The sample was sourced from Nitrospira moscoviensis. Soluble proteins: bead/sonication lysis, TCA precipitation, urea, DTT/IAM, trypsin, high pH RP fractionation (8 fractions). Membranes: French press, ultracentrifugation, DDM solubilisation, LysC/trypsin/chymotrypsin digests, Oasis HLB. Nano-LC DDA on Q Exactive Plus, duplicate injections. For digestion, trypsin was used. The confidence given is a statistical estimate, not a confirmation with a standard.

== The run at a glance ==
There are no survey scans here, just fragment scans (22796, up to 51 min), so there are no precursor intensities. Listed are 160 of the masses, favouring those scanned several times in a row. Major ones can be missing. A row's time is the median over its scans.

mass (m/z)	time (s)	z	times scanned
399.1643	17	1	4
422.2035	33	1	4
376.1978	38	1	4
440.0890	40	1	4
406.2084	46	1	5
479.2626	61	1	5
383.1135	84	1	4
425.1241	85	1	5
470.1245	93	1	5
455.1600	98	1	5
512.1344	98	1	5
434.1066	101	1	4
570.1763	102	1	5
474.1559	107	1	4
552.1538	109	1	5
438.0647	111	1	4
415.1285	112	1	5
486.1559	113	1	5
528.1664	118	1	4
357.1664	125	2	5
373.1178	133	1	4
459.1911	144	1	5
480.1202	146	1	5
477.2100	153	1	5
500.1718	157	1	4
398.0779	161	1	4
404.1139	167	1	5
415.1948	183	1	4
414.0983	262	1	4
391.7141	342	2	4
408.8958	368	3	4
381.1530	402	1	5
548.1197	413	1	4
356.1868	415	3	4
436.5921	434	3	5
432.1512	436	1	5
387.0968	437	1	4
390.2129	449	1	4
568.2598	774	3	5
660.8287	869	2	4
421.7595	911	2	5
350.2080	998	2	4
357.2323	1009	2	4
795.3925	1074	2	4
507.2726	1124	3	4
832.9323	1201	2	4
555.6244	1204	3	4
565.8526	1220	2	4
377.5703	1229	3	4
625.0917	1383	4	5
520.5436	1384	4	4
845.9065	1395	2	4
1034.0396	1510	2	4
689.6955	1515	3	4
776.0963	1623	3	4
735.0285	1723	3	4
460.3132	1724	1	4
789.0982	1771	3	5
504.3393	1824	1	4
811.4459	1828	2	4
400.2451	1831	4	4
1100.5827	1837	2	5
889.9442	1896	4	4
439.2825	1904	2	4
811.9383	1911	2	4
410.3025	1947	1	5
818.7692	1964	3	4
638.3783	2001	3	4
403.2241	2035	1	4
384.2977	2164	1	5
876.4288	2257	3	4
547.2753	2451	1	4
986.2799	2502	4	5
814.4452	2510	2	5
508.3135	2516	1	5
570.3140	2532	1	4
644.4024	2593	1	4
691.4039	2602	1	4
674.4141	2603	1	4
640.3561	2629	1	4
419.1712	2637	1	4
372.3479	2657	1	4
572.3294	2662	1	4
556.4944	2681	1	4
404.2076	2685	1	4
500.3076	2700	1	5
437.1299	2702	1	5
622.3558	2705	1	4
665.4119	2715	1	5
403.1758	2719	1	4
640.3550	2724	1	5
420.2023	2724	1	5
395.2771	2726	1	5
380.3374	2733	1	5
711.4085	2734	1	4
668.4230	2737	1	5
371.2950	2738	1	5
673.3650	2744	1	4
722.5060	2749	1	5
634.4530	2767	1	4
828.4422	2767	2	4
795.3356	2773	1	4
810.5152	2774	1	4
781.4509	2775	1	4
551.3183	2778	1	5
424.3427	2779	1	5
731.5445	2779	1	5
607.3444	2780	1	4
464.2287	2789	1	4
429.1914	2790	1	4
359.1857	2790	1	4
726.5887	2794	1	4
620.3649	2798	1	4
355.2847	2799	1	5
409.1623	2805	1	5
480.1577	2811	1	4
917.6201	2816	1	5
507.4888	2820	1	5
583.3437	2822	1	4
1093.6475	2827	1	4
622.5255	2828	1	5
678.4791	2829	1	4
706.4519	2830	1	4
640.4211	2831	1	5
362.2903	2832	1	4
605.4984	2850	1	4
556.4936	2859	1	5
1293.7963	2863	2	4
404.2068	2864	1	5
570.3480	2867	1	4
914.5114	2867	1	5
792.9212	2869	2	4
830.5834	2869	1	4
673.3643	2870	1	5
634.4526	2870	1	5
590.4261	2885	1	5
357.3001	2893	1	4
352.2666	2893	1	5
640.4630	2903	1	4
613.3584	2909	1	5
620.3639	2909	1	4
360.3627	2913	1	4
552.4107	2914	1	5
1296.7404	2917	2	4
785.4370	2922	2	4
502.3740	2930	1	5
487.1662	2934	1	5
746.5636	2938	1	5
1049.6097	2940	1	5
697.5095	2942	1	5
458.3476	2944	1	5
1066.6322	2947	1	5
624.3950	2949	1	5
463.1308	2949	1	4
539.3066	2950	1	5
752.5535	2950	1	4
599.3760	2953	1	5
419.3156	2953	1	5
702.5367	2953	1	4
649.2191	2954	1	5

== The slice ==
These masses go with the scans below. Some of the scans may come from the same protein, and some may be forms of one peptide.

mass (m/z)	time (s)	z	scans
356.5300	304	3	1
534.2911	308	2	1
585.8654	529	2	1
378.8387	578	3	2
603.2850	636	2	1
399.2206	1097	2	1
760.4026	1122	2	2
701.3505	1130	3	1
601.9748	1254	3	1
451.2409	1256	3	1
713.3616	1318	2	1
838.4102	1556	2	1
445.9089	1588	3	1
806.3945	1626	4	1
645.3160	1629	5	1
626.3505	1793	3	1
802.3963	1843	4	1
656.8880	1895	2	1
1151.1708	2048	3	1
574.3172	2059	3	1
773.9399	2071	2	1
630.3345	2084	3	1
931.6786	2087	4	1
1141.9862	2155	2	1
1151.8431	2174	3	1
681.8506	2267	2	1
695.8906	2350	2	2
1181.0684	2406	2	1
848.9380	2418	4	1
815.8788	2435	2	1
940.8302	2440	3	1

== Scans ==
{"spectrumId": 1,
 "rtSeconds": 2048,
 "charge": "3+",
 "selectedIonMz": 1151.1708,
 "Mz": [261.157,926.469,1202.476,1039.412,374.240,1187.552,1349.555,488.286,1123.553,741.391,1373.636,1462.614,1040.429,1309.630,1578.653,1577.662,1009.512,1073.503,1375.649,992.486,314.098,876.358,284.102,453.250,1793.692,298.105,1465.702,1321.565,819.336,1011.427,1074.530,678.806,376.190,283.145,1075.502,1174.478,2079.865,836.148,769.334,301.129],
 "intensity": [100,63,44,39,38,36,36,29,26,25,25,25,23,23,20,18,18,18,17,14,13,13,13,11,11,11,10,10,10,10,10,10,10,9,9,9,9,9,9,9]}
First choice: YDQTSHSGYYFIDSEEGVWNM[+15.9949]GQD[-18.0106]GVNLGGK
Probability: 85%
Runners-up: anything else (prob. 15%)
From: Glutamine synthetase (glnA, A0A0K2G9R8)
Fragment annotation:
261.157  y3
926.469  y10
1202.476  b10
1039.412  b9
374.240  y4
1187.552  y12
1349.555  b11
488.286  y5
1123.553  y12-CH4SO
741.391  y8
1373.636  y13
1462.614  b12
1309.630  y13-CH4SO
1578.653  b13 isotope
1577.662  b13
1009.512  y11-CH4SO
1073.503  y11
876.358  b8
819.336  b7
1011.427  a9
678.806  y13-NH3^2+
376.190  int. FID
1174.478  a10
301.129  int. WN

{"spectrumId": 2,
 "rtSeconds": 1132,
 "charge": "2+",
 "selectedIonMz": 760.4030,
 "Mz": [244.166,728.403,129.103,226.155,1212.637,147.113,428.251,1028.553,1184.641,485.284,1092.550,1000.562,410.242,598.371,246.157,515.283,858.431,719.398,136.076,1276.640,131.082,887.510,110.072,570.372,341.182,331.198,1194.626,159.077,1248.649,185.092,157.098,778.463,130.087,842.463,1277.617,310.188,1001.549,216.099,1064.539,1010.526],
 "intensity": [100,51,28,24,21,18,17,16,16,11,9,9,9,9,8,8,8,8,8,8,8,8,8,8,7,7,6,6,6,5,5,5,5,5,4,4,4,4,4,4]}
First choice: SAGIRIPM[+15.9949]YSPSPK
Probability: 99%
Runners-up: none
From: Glutamine synthetase (glnA, A0A0K2G9R8)
Fragment annotation:
244.166  y2
728.403  prec-CH4SO^2+
129.103  y1-H2O
226.155  y2-H2O
1212.637  b12-CH4SO
147.113  y1
428.251  y4
1028.553  b10-CH4SO
485.284  b5
1092.550  b10
410.242  y4-H2O
598.371  b6
515.283  y5
136.076  imm. Y
1276.640  b12
131.082  a2
570.372  a6
331.198  y3
159.077  b2
1248.649  a12
185.092  int. SP
157.098  int. SP-CO
778.463  b8-CH4SO
130.087  y1-NH3
842.463  b8
216.099  b3

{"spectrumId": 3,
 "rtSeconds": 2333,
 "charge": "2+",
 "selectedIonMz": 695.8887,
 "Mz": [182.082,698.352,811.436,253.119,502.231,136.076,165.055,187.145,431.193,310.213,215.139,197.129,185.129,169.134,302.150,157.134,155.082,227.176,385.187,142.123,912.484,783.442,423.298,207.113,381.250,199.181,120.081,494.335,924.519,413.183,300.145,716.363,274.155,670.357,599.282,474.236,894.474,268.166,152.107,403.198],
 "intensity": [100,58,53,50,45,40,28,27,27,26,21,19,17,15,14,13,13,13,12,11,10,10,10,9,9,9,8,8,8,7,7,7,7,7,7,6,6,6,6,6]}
First choice: LTPGFEAPVLLAY
Probability: 90%
Runners-up: none
From: Glutamine synthetase (glnA, A0A0K2G9R8)
Fragment annotation:
182.082  y1
698.352  b7-H2O
253.119  y2
502.231  int. PGFEA
136.076  imm. Y
187.145  a2
431.193  int. PGFE
310.213  int. PVL
215.139  b2
197.129  b2-H2O
185.129  int. LA
302.150  int. PGF
157.134  int. LA-CO
155.082  int. PG
227.176  int. LL
912.484  b9
423.298  int. PVLL
381.250  int. APVL
199.181  int. LL-CO
120.081  imm. F
494.335  int. PVLLA
716.363  b7
599.282  int. PGFEAP
894.474  b9-H2O
268.166  int. APV
403.198  int. TPGF

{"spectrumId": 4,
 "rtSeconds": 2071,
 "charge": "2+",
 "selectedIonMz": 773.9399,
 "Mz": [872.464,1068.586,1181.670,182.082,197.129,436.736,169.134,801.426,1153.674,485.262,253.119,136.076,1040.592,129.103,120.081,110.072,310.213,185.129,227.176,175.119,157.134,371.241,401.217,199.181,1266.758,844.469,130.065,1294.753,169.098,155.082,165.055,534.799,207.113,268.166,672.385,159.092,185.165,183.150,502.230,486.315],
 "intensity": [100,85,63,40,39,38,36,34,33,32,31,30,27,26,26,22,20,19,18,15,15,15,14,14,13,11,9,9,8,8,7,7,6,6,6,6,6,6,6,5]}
Relative to scan 3, the neutral mass is about 156.10 Da heavier. The peaks in common include scan 3's y1 and y2. Shifted by that mass: scan 3's b2 to 371.241 (b3 here), b7 to 872.464 (b8 here), b9 to 1068.586 (b10 here).
First choice: RLTPGFEAPVLLAY
Probability: 99%
Runners-up: none
From: Glutamine synthetase (glnA, A0A0K2G9R8)
Fragment annotation:
872.464  b8
1068.586  b10
1181.670  b11
182.082  y1
197.129  int. PV
436.736  b8^2+
169.134  int. PV-CO
801.426  b7
1153.674  a11
485.262  b9^2+
253.119  y2
136.076  imm. Y
1040.592  a10
120.081  imm. F
310.213  int. PVL
185.129  int. LA
227.176  int. LL
157.134  int. LA-CO
371.241  b3
401.217  b7^2+
199.181  int. LL-CO
1266.758  a12
844.469  a8
1294.753  b12
169.098  int. AP
155.082  int. PG
534.799  b10^2+
268.166  int. APV
672.385  b6
502.230  int. PGFEA

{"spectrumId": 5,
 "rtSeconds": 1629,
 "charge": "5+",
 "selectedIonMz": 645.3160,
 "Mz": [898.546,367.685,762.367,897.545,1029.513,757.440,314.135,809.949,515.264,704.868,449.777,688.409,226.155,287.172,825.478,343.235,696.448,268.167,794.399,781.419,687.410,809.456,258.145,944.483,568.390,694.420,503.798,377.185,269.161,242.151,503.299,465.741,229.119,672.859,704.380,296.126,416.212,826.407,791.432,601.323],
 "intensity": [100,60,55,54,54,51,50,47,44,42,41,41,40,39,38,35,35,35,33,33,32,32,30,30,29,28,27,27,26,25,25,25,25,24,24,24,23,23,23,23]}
First choice: HKEGYFPVAPTDTQQDIRTEM[+15.9949]ILEMEK
Probability: 40%
Runners-up: HKEGYFPVAPTDTQQDIRTEMILEM[+15.9949]EK (prob. 20%); anything else (prob. 40%)
From: Glutamine synthetase (glnA, A0A0K2G9R8), if the peptide is right
Fragment annotation for the first candidate:
762.367  b6
1029.513  b9
515.264  b9^2+
704.868  y11^2+
258.145  y2-H2O
826.407  y13^2+

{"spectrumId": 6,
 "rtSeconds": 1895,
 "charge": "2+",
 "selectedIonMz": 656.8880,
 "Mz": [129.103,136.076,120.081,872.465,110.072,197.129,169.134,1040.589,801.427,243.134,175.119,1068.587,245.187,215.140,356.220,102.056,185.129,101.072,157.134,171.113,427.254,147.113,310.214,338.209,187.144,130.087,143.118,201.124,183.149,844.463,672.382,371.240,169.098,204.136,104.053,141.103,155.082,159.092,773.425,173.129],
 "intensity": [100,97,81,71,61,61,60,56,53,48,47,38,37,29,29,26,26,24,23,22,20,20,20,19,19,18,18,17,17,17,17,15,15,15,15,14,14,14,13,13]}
Compared with scan 4, this peptide measures about 234.10 Da lighter. Shared peaks include that scan's b3, b6, b7, b8 and b10.
First choice: RLTPGFEAPVLL
Probability: 85%
Runners-up: anything else (prob. 15%)
From: Glutamine synthetase (glnA, A0A0K2G9R8)
Fragment annotation:
120.081  imm. F
872.465  b8
1040.589  a10
801.427  b7
1068.587  b10
245.187  y2
102.056  imm. E
310.214  int. PVL
672.382  b6
371.240  b3

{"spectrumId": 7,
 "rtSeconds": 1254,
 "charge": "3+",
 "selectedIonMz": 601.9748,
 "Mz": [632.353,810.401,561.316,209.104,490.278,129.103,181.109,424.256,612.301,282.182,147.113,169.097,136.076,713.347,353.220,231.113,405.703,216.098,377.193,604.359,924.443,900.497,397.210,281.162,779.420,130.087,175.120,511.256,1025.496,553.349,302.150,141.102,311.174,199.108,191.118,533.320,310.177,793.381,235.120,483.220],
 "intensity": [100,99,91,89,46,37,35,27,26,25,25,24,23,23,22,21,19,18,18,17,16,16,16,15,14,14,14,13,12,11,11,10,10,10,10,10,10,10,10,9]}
First choice: HAPALAAFTNPTTNSYK
Probability: 99%
Runners-up: none
From: Glutamine synthetase (glnA, A0A0K2G9R8)
Fragment annotation:
632.353  b7
810.401  y7
561.316  b6
209.104  b2
490.278  b5
129.103  y1-H2O
181.109  a2
424.256  int. PALAA
612.301  y5
282.182  int. PAL
147.113  y1
169.097  int. AP
136.076  imm. Y
713.347  y6
353.220  int. APAL
405.703  y7^2+
216.098  int. TN
377.193  b4
604.359  a7
924.443  y8
397.210  y3
281.162  b6^2+
779.420  b8
130.087  y1-NH3
511.256  y4
1025.496  y9
141.102  int. AP-CO
199.108  y3^2+
533.320  a6
310.177  y2
793.381  y7-NH3

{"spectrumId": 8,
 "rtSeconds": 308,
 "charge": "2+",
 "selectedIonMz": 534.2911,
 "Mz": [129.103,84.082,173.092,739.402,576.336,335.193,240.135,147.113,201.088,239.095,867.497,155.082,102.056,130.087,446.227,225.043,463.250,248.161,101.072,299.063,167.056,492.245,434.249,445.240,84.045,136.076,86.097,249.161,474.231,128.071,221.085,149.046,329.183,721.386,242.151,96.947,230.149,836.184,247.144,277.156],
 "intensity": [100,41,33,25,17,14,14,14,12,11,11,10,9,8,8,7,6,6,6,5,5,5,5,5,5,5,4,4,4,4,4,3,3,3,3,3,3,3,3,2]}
First choice: AEKYLQSTK
Probability: 99%
Runners-up: none
From: Glutamine synthetase (glnA, A0A0K2G9R8)
Fragment annotation:
129.103  y1-H2O
84.082  imm. K-NH3
173.092  a2
739.402  y6
576.336  y5
335.193  y3
147.113  y1
201.088  b2
867.497  y7
102.056  imm. E
130.087  y1-NH3
446.227  y4-NH3
463.250  y4
248.161  y2
101.072  imm. Q
492.245  b4
434.249  y7^2+
445.240  y4-H2O
84.045  imm. E-H2O
136.076  imm. Y
86.097  imm. L/I
249.161  int. YL-CO
474.231  b4-H2O
329.183  b3
721.386  y6-H2O
242.151  int. LQ
230.149  y2-H2O
277.156  int. YL

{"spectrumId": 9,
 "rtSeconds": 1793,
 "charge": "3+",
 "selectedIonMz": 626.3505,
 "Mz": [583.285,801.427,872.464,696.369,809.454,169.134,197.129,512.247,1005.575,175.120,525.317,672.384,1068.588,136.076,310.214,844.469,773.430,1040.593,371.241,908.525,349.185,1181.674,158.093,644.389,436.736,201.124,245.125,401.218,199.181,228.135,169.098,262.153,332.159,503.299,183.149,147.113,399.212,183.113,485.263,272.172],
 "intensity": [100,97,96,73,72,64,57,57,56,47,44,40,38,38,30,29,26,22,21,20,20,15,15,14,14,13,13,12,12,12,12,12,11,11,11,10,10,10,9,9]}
Relative to scan 4, the neutral mass is about 330.16 Da heavier. Recurring here: scan 4's b6, b7, b7^2+, b8, b8^2+, b9^2+, b10 and b11. Moved by the same mass: that scan's y1 to 512.247 (y4 here), y2 to 583.285 (y5 here).
First choice: RLTPGFEAPVLLAYSSR
Probability: 99%
Runners-up: none
From: Glutamine synthetase (glnA, A0A0K2G9R8)
Fragment annotation:
583.285  y5
801.427  b7
872.464  b8
696.369  y6
809.454  y7
169.134  int. PV-CO
197.129  int. PV
512.247  y4
1005.575  y9
175.120  y1
525.317  b5
672.384  b6
1068.588  b10
136.076  imm. Y
310.214  int. PVL
844.469  a8
773.430  a7
1040.593  a10
371.241  b3
908.525  y8
349.185  y3
1181.674  b11
158.093  y1-NH3
644.389  a6
436.736  b8^2+
245.125  y2-NH3
401.218  b7^2+
169.098  int. AP
262.153  y2
332.159  y3-NH3
485.263  b9^2+

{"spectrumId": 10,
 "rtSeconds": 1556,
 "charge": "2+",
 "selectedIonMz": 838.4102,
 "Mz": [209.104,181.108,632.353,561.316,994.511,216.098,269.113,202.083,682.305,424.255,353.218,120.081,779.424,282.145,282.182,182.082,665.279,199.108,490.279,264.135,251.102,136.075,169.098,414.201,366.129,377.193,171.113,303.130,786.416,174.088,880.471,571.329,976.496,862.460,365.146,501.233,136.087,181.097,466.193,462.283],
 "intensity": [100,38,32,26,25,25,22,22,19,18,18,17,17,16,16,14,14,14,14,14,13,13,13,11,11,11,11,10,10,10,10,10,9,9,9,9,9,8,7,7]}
Compared with scan 7, the neutral mass is about 128.10 Da lighter. The peaks in common include that scan's b2, b4, b5, b6, b7 and b8. Shifted by that mass: that scan's y2 to 182.082 (y1 here), y3 to 269.113 (y2 here), y7 to 682.305 (y6 here).
First choice: HAPALAAFTNPTTNSY
Probability: 99%
Runners-up: none
From: Glutamine synthetase (glnA, A0A0K2G9R8)
Fragment annotation:
209.104  b2
181.108  a2
632.353  b7
561.316  b6
994.511  b10
216.098  int. TN
269.113  y2
202.083  int. NS
682.305  y6
424.255  int. PALAA
353.218  int. APAL
120.081  imm. F
779.424  b8
282.182  int. PAL
182.082  y1
665.279  y6-NH3
199.108  int. PT
490.279  b5
251.102  y2-H2O
136.075  imm. Y
169.098  int. AP
414.201  int. TNPT
366.129  y3-NH3
377.193  b4
171.113  int. PT-CO
303.130  int. TNS
174.088  int. NS-CO
880.471  b9
571.329  int. PALAAF
976.496  b10-H2O
862.460  b9-H2O
365.146  y3-H2O
501.233  int. PTTNS
181.097  int. PT-H2O
466.193  y4-H2O
462.283  a5

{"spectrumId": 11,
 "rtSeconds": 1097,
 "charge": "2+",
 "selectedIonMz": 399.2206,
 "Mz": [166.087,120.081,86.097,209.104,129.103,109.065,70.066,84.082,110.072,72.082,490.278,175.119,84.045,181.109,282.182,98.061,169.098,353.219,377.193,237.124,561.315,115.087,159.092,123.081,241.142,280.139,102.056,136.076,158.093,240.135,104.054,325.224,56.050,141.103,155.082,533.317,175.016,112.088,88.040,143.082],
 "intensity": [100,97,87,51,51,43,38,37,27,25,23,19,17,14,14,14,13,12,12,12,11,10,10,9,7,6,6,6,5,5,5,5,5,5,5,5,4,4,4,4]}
Relative to scan 10, the neutral mass is about 878.38 Da lighter. The peaks in common include that scan's b2, b4, b5 and b6.
First choice: HAPALAAF
Probability: 98%
Runners-up: none
From: Glutamine synthetase (glnA, A0A0K2G9R8)
Fragment annotation:
166.087  y1
120.081  imm. F
86.097  imm. L/I
209.104  b2
70.066  imm. P
110.072  imm. H
490.278  b5
181.109  a2
282.182  int. PAL
169.098  int. AP
353.219  int. APAL
377.193  b4
237.124  y2
561.315  b6
115.087  int. AA-CO
240.135  int. APA
141.103  int. AP-CO
533.317  a6
143.082  int. AA

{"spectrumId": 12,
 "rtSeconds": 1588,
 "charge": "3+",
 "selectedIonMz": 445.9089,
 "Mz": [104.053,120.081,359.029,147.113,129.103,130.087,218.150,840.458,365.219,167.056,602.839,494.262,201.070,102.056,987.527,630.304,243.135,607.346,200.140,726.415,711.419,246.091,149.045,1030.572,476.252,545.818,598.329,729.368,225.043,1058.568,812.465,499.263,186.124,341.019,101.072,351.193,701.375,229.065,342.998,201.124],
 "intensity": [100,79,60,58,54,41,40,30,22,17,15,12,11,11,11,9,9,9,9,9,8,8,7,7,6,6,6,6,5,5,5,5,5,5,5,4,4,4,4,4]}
First choice: MNVREVLEFAK
Probability: 99%
Runners-up: none
From: Glutamine synthetase (glnA, A0A0K2G9R8)
Fragment annotation:
104.053  imm. M
120.081  imm. F
147.113  y1
129.103  y1-H2O
130.087  y1-NH3
218.150  y2
365.219  y3
602.839  y10^2+
494.262  y4
102.056  imm. E
630.304  b5
243.135  int. LE
607.346  y5
200.140  y2-H2O
246.091  b2
476.252  y4-H2O
545.818  y9^2+
729.368  b6
499.263  int. NVRE
701.375  a6
229.065  b2-NH3
201.124  y2-NH3

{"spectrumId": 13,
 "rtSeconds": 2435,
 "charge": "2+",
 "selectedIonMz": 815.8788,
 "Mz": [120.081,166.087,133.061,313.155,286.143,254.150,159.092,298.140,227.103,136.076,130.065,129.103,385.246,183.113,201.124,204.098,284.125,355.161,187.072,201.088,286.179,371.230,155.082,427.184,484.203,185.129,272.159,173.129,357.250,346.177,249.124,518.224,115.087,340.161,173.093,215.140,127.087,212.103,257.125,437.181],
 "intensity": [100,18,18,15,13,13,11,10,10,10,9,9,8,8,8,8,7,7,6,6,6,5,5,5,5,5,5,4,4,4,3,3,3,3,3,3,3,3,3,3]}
First choice: LGDISYWGPEAEFF
Probability: 30%
Runners-up: anything else (prob. 70%)
From: Glutamine synthetase (glnA, A0A0K2G9R8), if the peptide is right
Fragment annotation:
120.081  imm. F
166.087  y1
313.155  y2
286.143  b3
159.092  imm. W
298.140  int. PEA
227.103  int. PE
136.076  imm. Y
183.113  int. IS-H2O
201.124  int. IS
284.125  int. GPE
355.161  int. GPEA
201.088  int. EA
155.082  int. GP
427.184  int. PEAE
173.129  int. IS-CO
173.093  int. EA-CO
127.087  int. GP-CO
437.181  int. SYW

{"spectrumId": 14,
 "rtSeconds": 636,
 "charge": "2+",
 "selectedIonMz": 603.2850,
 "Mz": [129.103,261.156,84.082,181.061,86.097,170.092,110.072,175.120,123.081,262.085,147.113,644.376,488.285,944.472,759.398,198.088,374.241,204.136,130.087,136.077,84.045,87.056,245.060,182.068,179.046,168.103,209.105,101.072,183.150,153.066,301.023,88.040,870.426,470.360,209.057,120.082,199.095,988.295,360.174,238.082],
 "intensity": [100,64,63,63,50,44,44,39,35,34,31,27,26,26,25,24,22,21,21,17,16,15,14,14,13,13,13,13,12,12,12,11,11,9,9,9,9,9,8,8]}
Against scan 1, the neutral mass is about 2245.94 Da lighter. The peaks in common include scan 1's y3, y4 and y5.
First choice: NM[+15.9949]GQDGVNLGGK
Probability: 99%
Runners-up: none
From: Glutamine synthetase (glnA, A0A0K2G9R8)
Fragment annotation:
129.103  y1-H2O
261.156  y3
84.082  imm. K-NH3
86.097  imm. L/I
262.085  b2
147.113  y1
644.376  y7
488.285  y5
944.472  y10
759.398  y8
198.088  b2-CH4SO
374.241  y4
204.136  y2
130.087  y1-NH3
84.045  imm. Q-NH3
87.056  a1
245.060  b2-NH3
101.072  imm. Q
88.040  imm. D
870.426  y9-NH3

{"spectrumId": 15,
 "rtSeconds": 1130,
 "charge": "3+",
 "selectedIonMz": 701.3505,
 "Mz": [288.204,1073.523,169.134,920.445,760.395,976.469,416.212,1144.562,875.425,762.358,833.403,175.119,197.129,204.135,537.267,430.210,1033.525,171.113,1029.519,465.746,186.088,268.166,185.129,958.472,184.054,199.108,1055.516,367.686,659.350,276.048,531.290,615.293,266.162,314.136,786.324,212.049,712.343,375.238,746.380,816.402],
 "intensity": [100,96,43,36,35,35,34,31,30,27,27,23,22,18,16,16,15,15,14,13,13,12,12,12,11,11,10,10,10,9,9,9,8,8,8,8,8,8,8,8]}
First choice: HKEGYFPVAPTDTQQDIR
Probability: 99%
Runners-up: none
From: Glutamine synthetase (glnA, A0A0K2G9R8)
Fragment annotation:
288.204  y2
1073.523  y9
169.134  int. PV-CO
760.395  y6
976.469  y8
1144.562  y10
875.425  y7
762.358  b6
175.119  y1
197.129  int. PV
537.267  y9^2+
430.210  b7^2+
171.113  int. VA
1029.519  b9
268.166  int. PVA
958.472  b8
199.108  int. PT
1055.516  y9-H2O
659.350  y5
531.290  y4
615.293  b5
266.162  b2
314.136  int. PTD
Probably co-isolated: LAGQLSSAQGDLSR [z=2] - b2 185.129, y3 375.238, y7 746.380, y9 920.445, y10 1033.525

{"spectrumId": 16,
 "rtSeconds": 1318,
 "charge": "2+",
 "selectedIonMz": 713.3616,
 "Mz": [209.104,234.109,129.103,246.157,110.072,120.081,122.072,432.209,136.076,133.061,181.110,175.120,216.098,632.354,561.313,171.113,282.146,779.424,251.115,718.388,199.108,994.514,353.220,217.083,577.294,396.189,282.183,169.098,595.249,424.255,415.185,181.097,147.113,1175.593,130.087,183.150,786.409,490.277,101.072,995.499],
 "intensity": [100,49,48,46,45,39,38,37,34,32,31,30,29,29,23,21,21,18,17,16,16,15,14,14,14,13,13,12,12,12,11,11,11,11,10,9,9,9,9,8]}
Relative to scan 10, the neutral mass is about 250.10 Da lighter. Recurring here: scan 10's b2, b5, b6, b7, b8 and b10. Moved by the same mass: that scan's y6 to 432.209 (y4 here).
First choice: HAPALAAFTNPTTN
Probability: 99%
Runners-up: none
From: Glutamine synthetase (glnA, A0A0K2G9R8)
Fragment annotation:
209.104  b2
234.109  y2
110.072  imm. H
120.081  imm. F
432.209  y4
133.061  y1
181.110  a2
216.098  y2-H2O
632.354  b7
561.313  b6
171.113  int. PT-CO
779.424  b8
199.108  int. PT
994.514  b10
353.220  int. APAL
217.083  y2-NH3
282.183  int. PAL
169.098  int. AP
424.255  int. PALAA
415.185  y4-NH3
181.097  int. PT-H2O
1175.593  b12-NH3
490.277  b5

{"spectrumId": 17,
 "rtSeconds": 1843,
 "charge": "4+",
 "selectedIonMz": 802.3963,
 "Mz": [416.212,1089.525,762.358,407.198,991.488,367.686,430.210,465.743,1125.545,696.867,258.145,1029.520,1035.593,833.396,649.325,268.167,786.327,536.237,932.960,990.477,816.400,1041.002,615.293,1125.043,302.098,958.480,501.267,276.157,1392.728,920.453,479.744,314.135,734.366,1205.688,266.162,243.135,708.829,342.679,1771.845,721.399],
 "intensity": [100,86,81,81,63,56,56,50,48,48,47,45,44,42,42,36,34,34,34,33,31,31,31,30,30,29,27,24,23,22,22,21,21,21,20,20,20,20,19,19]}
Relative to scan 15, this peptide measures about 1104.53 Da heavier. The peaks in common include that scan's b2, b5, b6, b7^2+, b8 and b9. Shifted by that mass, divided by the ion's charge: that scan's y2 to 1392.728 (y11 here), y9^2+ to 1089.525 (y18^2+ here).
First choice: HKEGYFPVAPTDTQQDIRTEMILEMEK
Probability: 99%
Runners-up: none
From: Glutamine synthetase (glnA, A0A0K2G9R8)
Fragment annotation:
1089.525  y18^2+
762.358  b6
407.198  y3
430.210  b7^2+
1125.545  y19^2+ isotope
696.867  y11^2+
258.145  y2-H2O
1029.520  b9
649.325  y5
268.167  int. PVA
536.237  y4
932.960  y15^2+
990.477  y16^2+
1041.002  y17^2+
615.293  b5
1125.043  y19^2+
958.480  b8
276.157  y2
1392.728  y11
479.744  b8^2+
314.135  int. PTD
734.366  a6
266.162  b2
243.135  int. LE

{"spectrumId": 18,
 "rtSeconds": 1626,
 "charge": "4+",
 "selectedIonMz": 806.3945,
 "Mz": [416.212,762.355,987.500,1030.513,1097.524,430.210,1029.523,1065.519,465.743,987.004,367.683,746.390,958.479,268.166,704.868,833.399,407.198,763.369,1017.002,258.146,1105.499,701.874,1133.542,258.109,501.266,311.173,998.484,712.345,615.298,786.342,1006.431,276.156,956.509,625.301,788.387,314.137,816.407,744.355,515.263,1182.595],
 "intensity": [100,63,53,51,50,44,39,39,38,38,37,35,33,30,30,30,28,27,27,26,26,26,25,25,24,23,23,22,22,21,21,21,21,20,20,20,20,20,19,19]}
Relative to scan 17, this peptide measures about 15.99 Da heavier. Shared peaks include scan 17's b5, b6, b7^2+, b8, b9, y2 and y3. Shifted by that mass, divided by the ion's charge: scan 17's y11^2+ to 704.868, y16^2+ to 998.484, y18^2+ to 1097.524.
First choice: HKEGYFPVAPTDTQQDIRTEM[+15.9949]ILEMEK
Probability: 85%
Runners-up: anything else (prob. 15%)
From: Glutamine synthetase (glnA, A0A0K2G9R8)
Fragment annotation:
762.355  b6
1097.524  y18^2+
430.210  b7^2+
1029.523  b9
958.479  b8
268.166  int. PVA
704.868  y11^2+
407.198  y3
258.146  y2-H2O
998.484  y16^2+
615.298  b5
276.156  y2
314.137  int. PTD
744.355  b6-H2O
515.263  b9^2+
1182.595  y20^2+

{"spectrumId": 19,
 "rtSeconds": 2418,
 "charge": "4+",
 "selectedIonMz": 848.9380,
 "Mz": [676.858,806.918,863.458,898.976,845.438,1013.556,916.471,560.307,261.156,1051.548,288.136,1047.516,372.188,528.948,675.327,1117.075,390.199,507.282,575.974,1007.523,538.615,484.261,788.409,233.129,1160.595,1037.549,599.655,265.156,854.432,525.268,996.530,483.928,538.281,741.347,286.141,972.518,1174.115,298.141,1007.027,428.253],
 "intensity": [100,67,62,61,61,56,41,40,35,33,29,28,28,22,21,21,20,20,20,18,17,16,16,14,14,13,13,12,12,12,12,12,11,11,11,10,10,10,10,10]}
First choice: RIEVRFPDPGANPYLAFSAMLMAGLDGIENK
Probability: 99%
Runners-up: none
From: Glutamine synthetase (glnA, A0A0K2G9R8)
Fragment annotation:
676.858  b12^2+
806.918  b14^2+
863.458  b15^2+
898.976  b16^2+
845.438  y8
1013.556  b8
916.471  y9
560.307  y5
261.156  y2
1051.548  b19^2+
1047.516  y10
372.188  y3-H2O
675.327  y6
1117.075  b20^2+
390.199  y3
507.282  b8^2+
575.974  b15^3+
1007.523  b18-NH3^2+
538.615  b14^3+ isotope
484.261  b13^3+ isotope
788.409  y7
1160.595  y11
599.655  b16^3+
996.530  b8-NH3
483.928  b13^3+
538.281  b14^3+
286.141  int. GLD
972.518  b17^2+
1007.027  b18-H2O^2+

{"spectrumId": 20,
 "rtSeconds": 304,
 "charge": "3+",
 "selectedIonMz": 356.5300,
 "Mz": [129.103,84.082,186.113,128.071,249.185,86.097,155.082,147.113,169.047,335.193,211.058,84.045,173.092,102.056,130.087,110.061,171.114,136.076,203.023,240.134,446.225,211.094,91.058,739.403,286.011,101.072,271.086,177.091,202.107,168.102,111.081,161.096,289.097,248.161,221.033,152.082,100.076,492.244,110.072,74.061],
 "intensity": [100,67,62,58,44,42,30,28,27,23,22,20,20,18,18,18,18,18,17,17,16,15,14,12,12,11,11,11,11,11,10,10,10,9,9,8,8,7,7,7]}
Same neutral mass as scan 8, in a different charge state and at about the same time. Shared peaks include that scan's b4, y1, y2, y3 and y6.
First choice: AEKYLQSTK
Probability: 99%
Runners-up: none
From: Glutamine synthetase (glnA, A0A0K2G9R8)
Fragment annotation:
129.103  y1-H2O
84.082  imm. K-NH3
86.097  imm. L/I
147.113  y1
335.193  y3
84.045  imm. E-H2O
173.092  a2
102.056  imm. E
130.087  y1-NH3
136.076  imm. Y
446.225  y4-NH3
739.403  y6
101.072  imm. Q
168.102  y3^2+
248.161  y2
492.244  b4
74.061  y1^2+

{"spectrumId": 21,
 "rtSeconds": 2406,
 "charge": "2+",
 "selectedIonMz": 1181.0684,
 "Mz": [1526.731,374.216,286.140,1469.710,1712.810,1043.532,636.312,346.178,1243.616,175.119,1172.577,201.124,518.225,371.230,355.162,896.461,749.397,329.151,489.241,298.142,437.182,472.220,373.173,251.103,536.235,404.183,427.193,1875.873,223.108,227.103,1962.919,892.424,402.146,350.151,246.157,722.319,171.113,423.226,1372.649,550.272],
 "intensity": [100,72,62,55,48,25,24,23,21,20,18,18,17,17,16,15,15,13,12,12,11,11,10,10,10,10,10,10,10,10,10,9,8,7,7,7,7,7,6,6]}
First choice: LGDISYWGPEAEFFIFDQAR
Probability: 99%
Runners-up: none
From: Glutamine synthetase (glnA, A0A0K2G9R8)
Fragment annotation:
1526.731  y13
374.216  y3
286.140  b3
1469.710  y12
1712.810  y14
1043.532  y8
636.312  y5
1243.616  y10
175.119  y1
1172.577  y9
201.124  int. IS
355.162  int. GPEA
896.461  y7
749.397  y6
489.241  y4
298.142  int. PEA
437.182  int. SYW
472.220  y4-NH3
373.173  int. GDIS
251.103  int. SY
1875.873  y15
223.108  int. SY-CO
227.103  int. PE
1962.919  y16
892.424  b8
350.151  int. YW
246.157  y2
171.113  b2
1372.649  y11

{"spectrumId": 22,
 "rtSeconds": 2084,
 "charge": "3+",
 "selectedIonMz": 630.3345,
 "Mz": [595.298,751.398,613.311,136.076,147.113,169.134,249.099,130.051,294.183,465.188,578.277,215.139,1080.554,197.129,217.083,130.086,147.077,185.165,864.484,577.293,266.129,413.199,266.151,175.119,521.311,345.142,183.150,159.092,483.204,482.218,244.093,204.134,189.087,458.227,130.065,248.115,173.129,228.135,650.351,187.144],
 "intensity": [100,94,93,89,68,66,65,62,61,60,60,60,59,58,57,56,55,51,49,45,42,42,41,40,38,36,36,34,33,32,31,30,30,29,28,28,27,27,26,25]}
First choice: QHFSIPVSELTENLFK
Probability: 99%
Runners-up: none
From: Glutamine synthetase (glnA, A0A0K2G9R8)
Fragment annotation:
595.298  b5-H2O
751.398  y6
613.311  b5
147.113  y1
169.134  int. PV-CO
249.099  b2-NH3
294.183  y2
215.139  int. LT
1080.554  y9
197.129  int. PV
217.083  int. SE
130.086  y1-NH3
864.484  y7
266.129  b2
413.199  b3
521.311  y4
345.142  int. TEN
483.204  b4-NH3
482.218  b4-H2O
244.093  int. EN
204.134  y3^2+
189.087  int. SE-CO
458.227  int. LTEN
248.115  b2-H2O
228.135  int. NL
650.351  y5
187.144  int. LT-CO

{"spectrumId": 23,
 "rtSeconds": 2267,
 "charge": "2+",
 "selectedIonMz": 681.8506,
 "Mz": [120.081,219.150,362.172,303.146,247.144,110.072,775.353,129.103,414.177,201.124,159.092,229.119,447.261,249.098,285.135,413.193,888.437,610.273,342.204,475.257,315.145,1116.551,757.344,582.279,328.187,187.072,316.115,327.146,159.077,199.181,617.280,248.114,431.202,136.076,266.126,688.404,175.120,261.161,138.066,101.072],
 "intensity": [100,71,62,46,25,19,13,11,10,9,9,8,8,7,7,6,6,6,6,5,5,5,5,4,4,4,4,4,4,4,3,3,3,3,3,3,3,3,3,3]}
First choice: FVDLIGTWQHF
Probability: 99%
Runners-up: none
From: Glutamine synthetase (glnA, A0A0K2G9R8)
Fragment annotation:
120.081  imm. F
219.150  a2
362.172  b3
303.146  y2
247.144  b2
110.072  imm. H
775.353  y6
414.177  y3-NH3
201.124  int. DL-CO
159.092  imm. W
229.119  int. DL
447.261  a4
285.135  y2-H2O
413.193  y3-H2O
888.437  y7
342.204  int. DLI
475.257  b4
315.145  int. WQ
1116.551  y9
757.344  y6-H2O
328.187  int. VDL
159.077  int. GT
617.280  y4
431.202  y3
266.126  int. QH
101.072  imm. Q

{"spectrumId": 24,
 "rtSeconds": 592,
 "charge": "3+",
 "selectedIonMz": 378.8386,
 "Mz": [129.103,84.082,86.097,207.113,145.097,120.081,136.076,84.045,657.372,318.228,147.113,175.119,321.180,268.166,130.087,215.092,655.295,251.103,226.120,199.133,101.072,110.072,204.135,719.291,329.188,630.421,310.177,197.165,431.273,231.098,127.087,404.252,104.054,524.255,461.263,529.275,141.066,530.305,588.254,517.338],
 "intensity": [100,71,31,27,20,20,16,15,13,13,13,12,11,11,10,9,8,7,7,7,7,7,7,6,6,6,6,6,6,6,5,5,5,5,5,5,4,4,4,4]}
First choice: TADKMMM[+15.9949]YK
Probability: 60%
Runners-up: TADKMM[+15.9949]MYK (prob. 35%)
From: Glutamine synthetase (glnA, A0A0K2G9R8)
Fragment annotation for the first candidate:
129.103  y1-H2O
84.082  imm. K-NH3
145.097  a2
136.076  imm. Y
147.113  y1
130.087  y1-NH3
655.295  y5-CH4SO
719.291  y5
310.177  y2
104.054  imm. M
524.255  y4-CH4SO
588.254  y4

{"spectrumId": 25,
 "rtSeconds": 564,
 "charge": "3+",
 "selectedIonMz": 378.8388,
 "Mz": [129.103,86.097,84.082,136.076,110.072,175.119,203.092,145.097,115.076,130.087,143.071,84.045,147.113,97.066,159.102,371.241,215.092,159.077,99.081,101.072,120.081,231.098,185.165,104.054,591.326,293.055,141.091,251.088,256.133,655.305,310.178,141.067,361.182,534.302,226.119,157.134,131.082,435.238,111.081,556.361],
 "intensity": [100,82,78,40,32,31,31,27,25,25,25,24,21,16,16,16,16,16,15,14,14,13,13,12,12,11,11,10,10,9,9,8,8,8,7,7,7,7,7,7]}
First choice: TADKMM[+15.9949]MYK
Probability: 30%
Runners-up: TADKMMM[+15.9949]YK (prob. 30%); TADKM[+15.9949]MMYK (prob. 25%)
From: Glutamine synthetase (glnA, A0A0K2G9R8)
Fragment annotation for the first candidate:
129.103  y1-H2O
84.082  imm. K-NH3
136.076  imm. Y
145.097  a2
130.087  y1-NH3
147.113  y1
104.054  imm. M
310.178  y2

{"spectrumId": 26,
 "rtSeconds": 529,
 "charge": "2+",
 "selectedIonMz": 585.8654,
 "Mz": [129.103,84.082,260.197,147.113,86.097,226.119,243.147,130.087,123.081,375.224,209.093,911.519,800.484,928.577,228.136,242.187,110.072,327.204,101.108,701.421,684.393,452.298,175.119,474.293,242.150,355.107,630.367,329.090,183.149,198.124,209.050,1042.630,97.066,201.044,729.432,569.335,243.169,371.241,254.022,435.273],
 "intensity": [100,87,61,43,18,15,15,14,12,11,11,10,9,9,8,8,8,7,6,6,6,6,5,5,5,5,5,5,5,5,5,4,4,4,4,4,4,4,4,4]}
First choice: KNKVQVVDLK
Probability: 99%
Runners-up: none
From: Glutamine synthetase (glnA, A0A0K2G9R8)
Fragment annotation:
129.103  y1-H2O
84.082  imm. K-NH3
260.197  y2
147.113  y1
86.097  imm. L/I
226.119  b2-NH3
243.147  b2
130.087  y1-NH3
375.224  y3
800.484  y7
928.577  y8
228.136  int. VQ
242.187  y2-H2O
327.204  int. VQV
101.108  a1
701.421  y6
684.393  y6-NH3
452.298  b4-H2O
474.293  y4
1042.630  y9
243.169  y2-NH3
371.241  b3

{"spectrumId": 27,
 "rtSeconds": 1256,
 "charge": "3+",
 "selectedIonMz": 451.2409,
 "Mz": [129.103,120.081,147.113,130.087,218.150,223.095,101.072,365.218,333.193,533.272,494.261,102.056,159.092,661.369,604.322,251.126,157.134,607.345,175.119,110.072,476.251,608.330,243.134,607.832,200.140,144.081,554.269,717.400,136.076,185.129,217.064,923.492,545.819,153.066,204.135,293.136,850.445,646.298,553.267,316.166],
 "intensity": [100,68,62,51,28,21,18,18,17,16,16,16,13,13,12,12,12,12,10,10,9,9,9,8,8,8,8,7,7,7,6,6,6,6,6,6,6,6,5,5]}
Against scan 12, the neutral mass is about 16.00 Da heavier. The peaks in common include that scan's y1, y2, y3, y4, y5 and y9^2+. Shifted by that mass: scan 12's b5 to 646.298.
First choice: M[+15.9949]NVREVLEFAK
Probability: 99%
Runners-up: none
From: Glutamine synthetase (glnA, A0A0K2G9R8)
Fragment annotation:
129.103  y1-H2O
120.081  imm. F
147.113  y1
130.087  y1-NH3
218.150  y2
365.218  y3
494.261  y4
102.056  imm. E
607.345  y5
476.251  y4-H2O
243.134  int. LE
200.140  y2-H2O
923.492  b8-CH4SO
545.819  y9^2+
646.298  b5

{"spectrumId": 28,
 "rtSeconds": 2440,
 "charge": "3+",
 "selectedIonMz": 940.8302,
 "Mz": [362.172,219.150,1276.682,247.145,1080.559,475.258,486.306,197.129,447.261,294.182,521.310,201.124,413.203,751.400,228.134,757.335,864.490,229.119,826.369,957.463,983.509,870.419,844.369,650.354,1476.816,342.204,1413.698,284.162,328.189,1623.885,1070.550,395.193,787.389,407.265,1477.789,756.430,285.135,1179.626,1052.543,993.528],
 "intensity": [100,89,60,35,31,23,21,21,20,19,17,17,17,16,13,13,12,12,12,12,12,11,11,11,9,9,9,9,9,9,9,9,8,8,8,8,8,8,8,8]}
Compared with scan 22, the neutral mass is about 931.49 Da heavier. Shared peaks include that scan's y2, y4, y5, y6, y7 and y9.
First choice: FVDLIGTWQHFSIPVSELTENLFK
Probability: 99%
Runners-up: none
From: Glutamine synthetase (glnA, A0A0K2G9R8)
Fragment annotation:
362.172  b3
219.150  a2
1276.682  y11
247.145  b2
1080.559  y9
475.258  b4
197.129  int. PV
447.261  a4
294.182  y2
521.310  y4
201.124  int. SI
413.203  int. PVSE
751.400  y6
228.134  int. NL
864.490  y7
229.119  int. DL
650.354  y5
342.204  int. DLI
1413.698  b12-H2O
284.162  int. PVS
328.189  int. VDL
1623.885  y14
407.265  y3
285.135  int. HF
1179.626  y10
993.528  y8

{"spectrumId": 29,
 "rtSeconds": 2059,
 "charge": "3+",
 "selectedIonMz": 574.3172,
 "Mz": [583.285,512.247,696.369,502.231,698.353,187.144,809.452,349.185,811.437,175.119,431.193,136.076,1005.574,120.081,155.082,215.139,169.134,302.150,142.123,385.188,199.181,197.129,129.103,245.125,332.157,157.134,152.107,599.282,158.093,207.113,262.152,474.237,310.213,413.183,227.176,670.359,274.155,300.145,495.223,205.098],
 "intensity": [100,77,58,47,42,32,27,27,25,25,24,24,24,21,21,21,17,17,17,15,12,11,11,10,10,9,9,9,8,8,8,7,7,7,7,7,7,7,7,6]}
Compared with scan 9, this peptide measures about 156.10 Da lighter. Shared peaks include that scan's y1, y2, y3, y4, y5, y6, y7 and y9. Moved by the same mass: that scan's b3 to 215.139 (b2 here).
First choice: LTPGFEAPVLLAYSSR
Probability: 99%
Runners-up: none
From: Glutamine synthetase (glnA, A0A0K2G9R8)
Fragment annotation:
583.285  y5
512.247  y4
696.369  y6
502.231  int. PGFEA
698.353  b7-H2O
187.144  a2
809.452  y7
349.185  y3
175.119  y1
431.193  int. PGFE
136.076  imm. Y
1005.574  y9
120.081  imm. F
155.082  int. PG
215.139  b2
302.150  int. PGF
199.181  int. LL-CO
197.129  b2-H2O
245.125  y2-NH3
332.157  y3-NH3
599.282  int. PGFEAP
158.093  y1-NH3
262.152  y2
310.213  int. PVL
227.176  int. LL
495.223  y4-NH3
205.098  int. GF

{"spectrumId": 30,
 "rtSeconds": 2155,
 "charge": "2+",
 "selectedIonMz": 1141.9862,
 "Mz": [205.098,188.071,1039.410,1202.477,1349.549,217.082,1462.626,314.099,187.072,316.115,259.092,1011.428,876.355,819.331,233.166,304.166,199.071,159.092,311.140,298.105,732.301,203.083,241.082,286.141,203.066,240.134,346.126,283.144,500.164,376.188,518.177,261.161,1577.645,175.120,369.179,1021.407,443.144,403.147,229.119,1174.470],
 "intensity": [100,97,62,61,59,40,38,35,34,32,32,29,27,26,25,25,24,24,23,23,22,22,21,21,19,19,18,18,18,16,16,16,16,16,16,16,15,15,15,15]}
Compared with scan 1, the neutral mass is about 1168.53 Da lighter. Shared peaks include that scan's b7, b8, b9, b10, b11, b12 and b13. Moved by the same mass: that scan's y13 to 205.098 (y1 here).
First choice: YDQTSHSGYYFIDSEEGVW
Probability: 99%
Runners-up: none
From: Glutamine synthetase (glnA, A0A0K2G9R8)
Fragment annotation:
205.098  y1
1039.410  b9
1202.477  b10
1349.549  b11
217.082  int. SE
1462.626  b12
187.072  int. EG
316.115  int. EEG
259.092  int. EE
876.355  b8
819.331  b7
233.166  int. FI-CO
304.166  y2
199.071  int. SE-H2O
159.092  imm. W
311.140  int. YF
298.105  int. EEG-H2O
732.301  b6
241.082  int. EE-H2O
286.141  int. EGV
203.066  int. DS
346.126  int. SEE
283.144  int. YF-CO
376.188  int. FID
261.161  int. FI
1577.645  b13
1021.407  b9-H2O
403.147  int. SEEG
229.119  int. ID

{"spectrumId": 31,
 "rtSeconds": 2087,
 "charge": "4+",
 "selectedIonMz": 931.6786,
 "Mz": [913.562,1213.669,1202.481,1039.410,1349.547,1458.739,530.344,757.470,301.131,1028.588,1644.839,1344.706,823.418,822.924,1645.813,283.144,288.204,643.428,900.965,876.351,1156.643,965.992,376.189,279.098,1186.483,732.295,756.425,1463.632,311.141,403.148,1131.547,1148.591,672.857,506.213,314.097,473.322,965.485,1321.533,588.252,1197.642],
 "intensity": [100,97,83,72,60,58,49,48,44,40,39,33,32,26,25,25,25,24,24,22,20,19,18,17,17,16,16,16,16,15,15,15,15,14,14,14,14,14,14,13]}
First choice: YDQTSHSGYYFIDSEEGVWNMGQDGVNLGGKIR isolated at M+1
Probability: 99%
Runners-up: none
From: Glutamine synthetase (glnA, A0A0K2G9R8)
Fragment annotation:
913.562  y9
1213.669  y12
1202.481  b10
1039.410  b9
1349.547  b11
1458.739  y14
530.344  y5
757.470  y7
301.131  int. WN
1028.588  y10
1644.839  y15
1344.706  y13
822.924  y15^2+
283.144  int. YF-CO
288.204  y2
643.428  y6
900.965  y17^2+
876.351  b8
1156.643  y11
965.992  y18^2+ isotope
376.189  int. FID
279.098  b2
732.295  b6
311.141  int. YF
403.148  int. SEEG
672.857  y13^2+
473.322  y4
965.485  y18^2+

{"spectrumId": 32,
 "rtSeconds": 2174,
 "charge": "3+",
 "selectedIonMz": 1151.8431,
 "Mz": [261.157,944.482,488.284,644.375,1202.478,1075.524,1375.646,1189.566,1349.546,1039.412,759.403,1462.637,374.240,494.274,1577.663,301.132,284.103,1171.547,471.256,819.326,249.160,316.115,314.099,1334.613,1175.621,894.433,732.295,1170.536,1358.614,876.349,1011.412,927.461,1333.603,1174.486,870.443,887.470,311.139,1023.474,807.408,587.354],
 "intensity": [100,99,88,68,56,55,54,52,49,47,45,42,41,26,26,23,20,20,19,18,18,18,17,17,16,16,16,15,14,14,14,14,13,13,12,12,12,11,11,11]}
Compared with scan 30, the neutral mass is about 1170.55 Da heavier. Shared peaks include that scan's b6, b7, b8, b9, b10, b11, b12 and b13. Shifted by that mass: that scan's y1 to 1375.646 (y13 here).
First choice: YDQTSHSGYYFIDSEEGVWNMGQDGVNLGGK
Probability: 99%
Runners-up: none
From: Glutamine synthetase (glnA, A0A0K2G9R8)
Fragment annotation:
261.157  y3
944.482  y10
488.284  y5
644.375  y7
1202.478  b10
1075.524  y11
1375.646  y13
1189.566  y12
1349.546  b11
1039.412  b9
759.403  y8
1462.637  b12
374.240  y4
1577.663  b13
301.132  int. WN
1171.547  y12-H2O
471.256  y5-NH3
819.326  b7
316.115  int. EEG
732.295  b6
1358.614  y13-NH3
876.349  b8
927.461  y10-NH3
1174.486  a10
311.139  int. YF
587.354  y6
Probably co-isolated: YIAEDTFQYFESPTDYGVR [z=2] - y4 494.274, y8 894.433, y9 1023.474, y11 1333.603

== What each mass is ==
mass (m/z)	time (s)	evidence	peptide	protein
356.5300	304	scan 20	AEKYLQSTK	glnA
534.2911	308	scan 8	AEKYLQSTK	glnA
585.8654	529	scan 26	KNKVQVVDLK	glnA
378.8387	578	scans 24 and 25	TADKMMM[+15.9949]YK (site uncertain)	glnA
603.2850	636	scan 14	NM[+15.9949]GQDGVNLGGK	glnA
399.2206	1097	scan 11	HAPALAAF	glnA
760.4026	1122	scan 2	SAGIRIPM[+15.9949]YSPSPK	glnA
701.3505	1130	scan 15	HKEGYFPVAPTDTQQDIR	glnA
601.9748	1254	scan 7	HAPALAAFTNPTTNSYK	glnA
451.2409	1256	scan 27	M[+15.9949]NVREVLEFAK	glnA
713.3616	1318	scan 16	HAPALAAFTNPTTN	glnA
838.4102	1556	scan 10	HAPALAAFTNPTTNSY	glnA
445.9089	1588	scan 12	MNVREVLEFAK	glnA
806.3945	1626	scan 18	HKEGYFPVAPTDTQQDIRTEM[+15.9949]ILEMEK	glnA
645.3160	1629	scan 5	HKEGYFPVAPTDTQQDIRTEM[+15.9949]ILEMEK (only a guess)	glnA, if the peptide is right
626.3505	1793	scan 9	RLTPGFEAPVLLAYSSR	glnA
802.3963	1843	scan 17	HKEGYFPVAPTDTQQDIRTEMILEMEK	glnA
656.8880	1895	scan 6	RLTPGFEAPVLL	glnA
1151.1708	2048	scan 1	YDQTSHSGYYFIDSEEGVWNM[+15.9949]GQD[-18.0106]GVNLGGK	glnA
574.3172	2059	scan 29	LTPGFEAPVLLAYSSR	glnA
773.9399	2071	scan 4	RLTPGFEAPVLLAY	glnA
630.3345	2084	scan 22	QHFSIPVSELTENLFK	glnA
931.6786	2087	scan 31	YDQTSHSGYYFIDSEEGVWNMGQDGVNLGGKIR isolated at M+1	glnA
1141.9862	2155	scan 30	YDQTSHSGYYFIDSEEGVW	glnA
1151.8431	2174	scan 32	YDQTSHSGYYFIDSEEGVWNMGQDGVNLGGK	glnA
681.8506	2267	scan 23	FVDLIGTWQHF	glnA
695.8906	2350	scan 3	LTPGFEAPVLLAY	glnA
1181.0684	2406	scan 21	LGDISYWGPEAEFFIFDQAR	glnA
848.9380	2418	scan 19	RIEVRFPDPGANPYLAFSAMLMAGLDGIENK	glnA
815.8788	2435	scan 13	LGDISYWGPEAEFF (only a guess)	glnA, if the peptide is right
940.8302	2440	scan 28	FVDLIGTWQHFSIPVSELTENLFK	glnA

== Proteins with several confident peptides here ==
- Scans 1, 2, 3, 4, 6, 7, 8, 9, 10, 11, 12, 14, 15, 16, 17, 18, 19, 20, 21, 22, 23, 24, 25, 26, 27, 28, 29, 30, 31 and 32: 25 peptides of Glutamine synthetase (glnA, A0A0K2G9R8). These scans cover residues 1-45, 112-200, 230-238, 303-336, 339-352 and 355-385 of its 469 residues. Scans 5 and 13 may belong here too.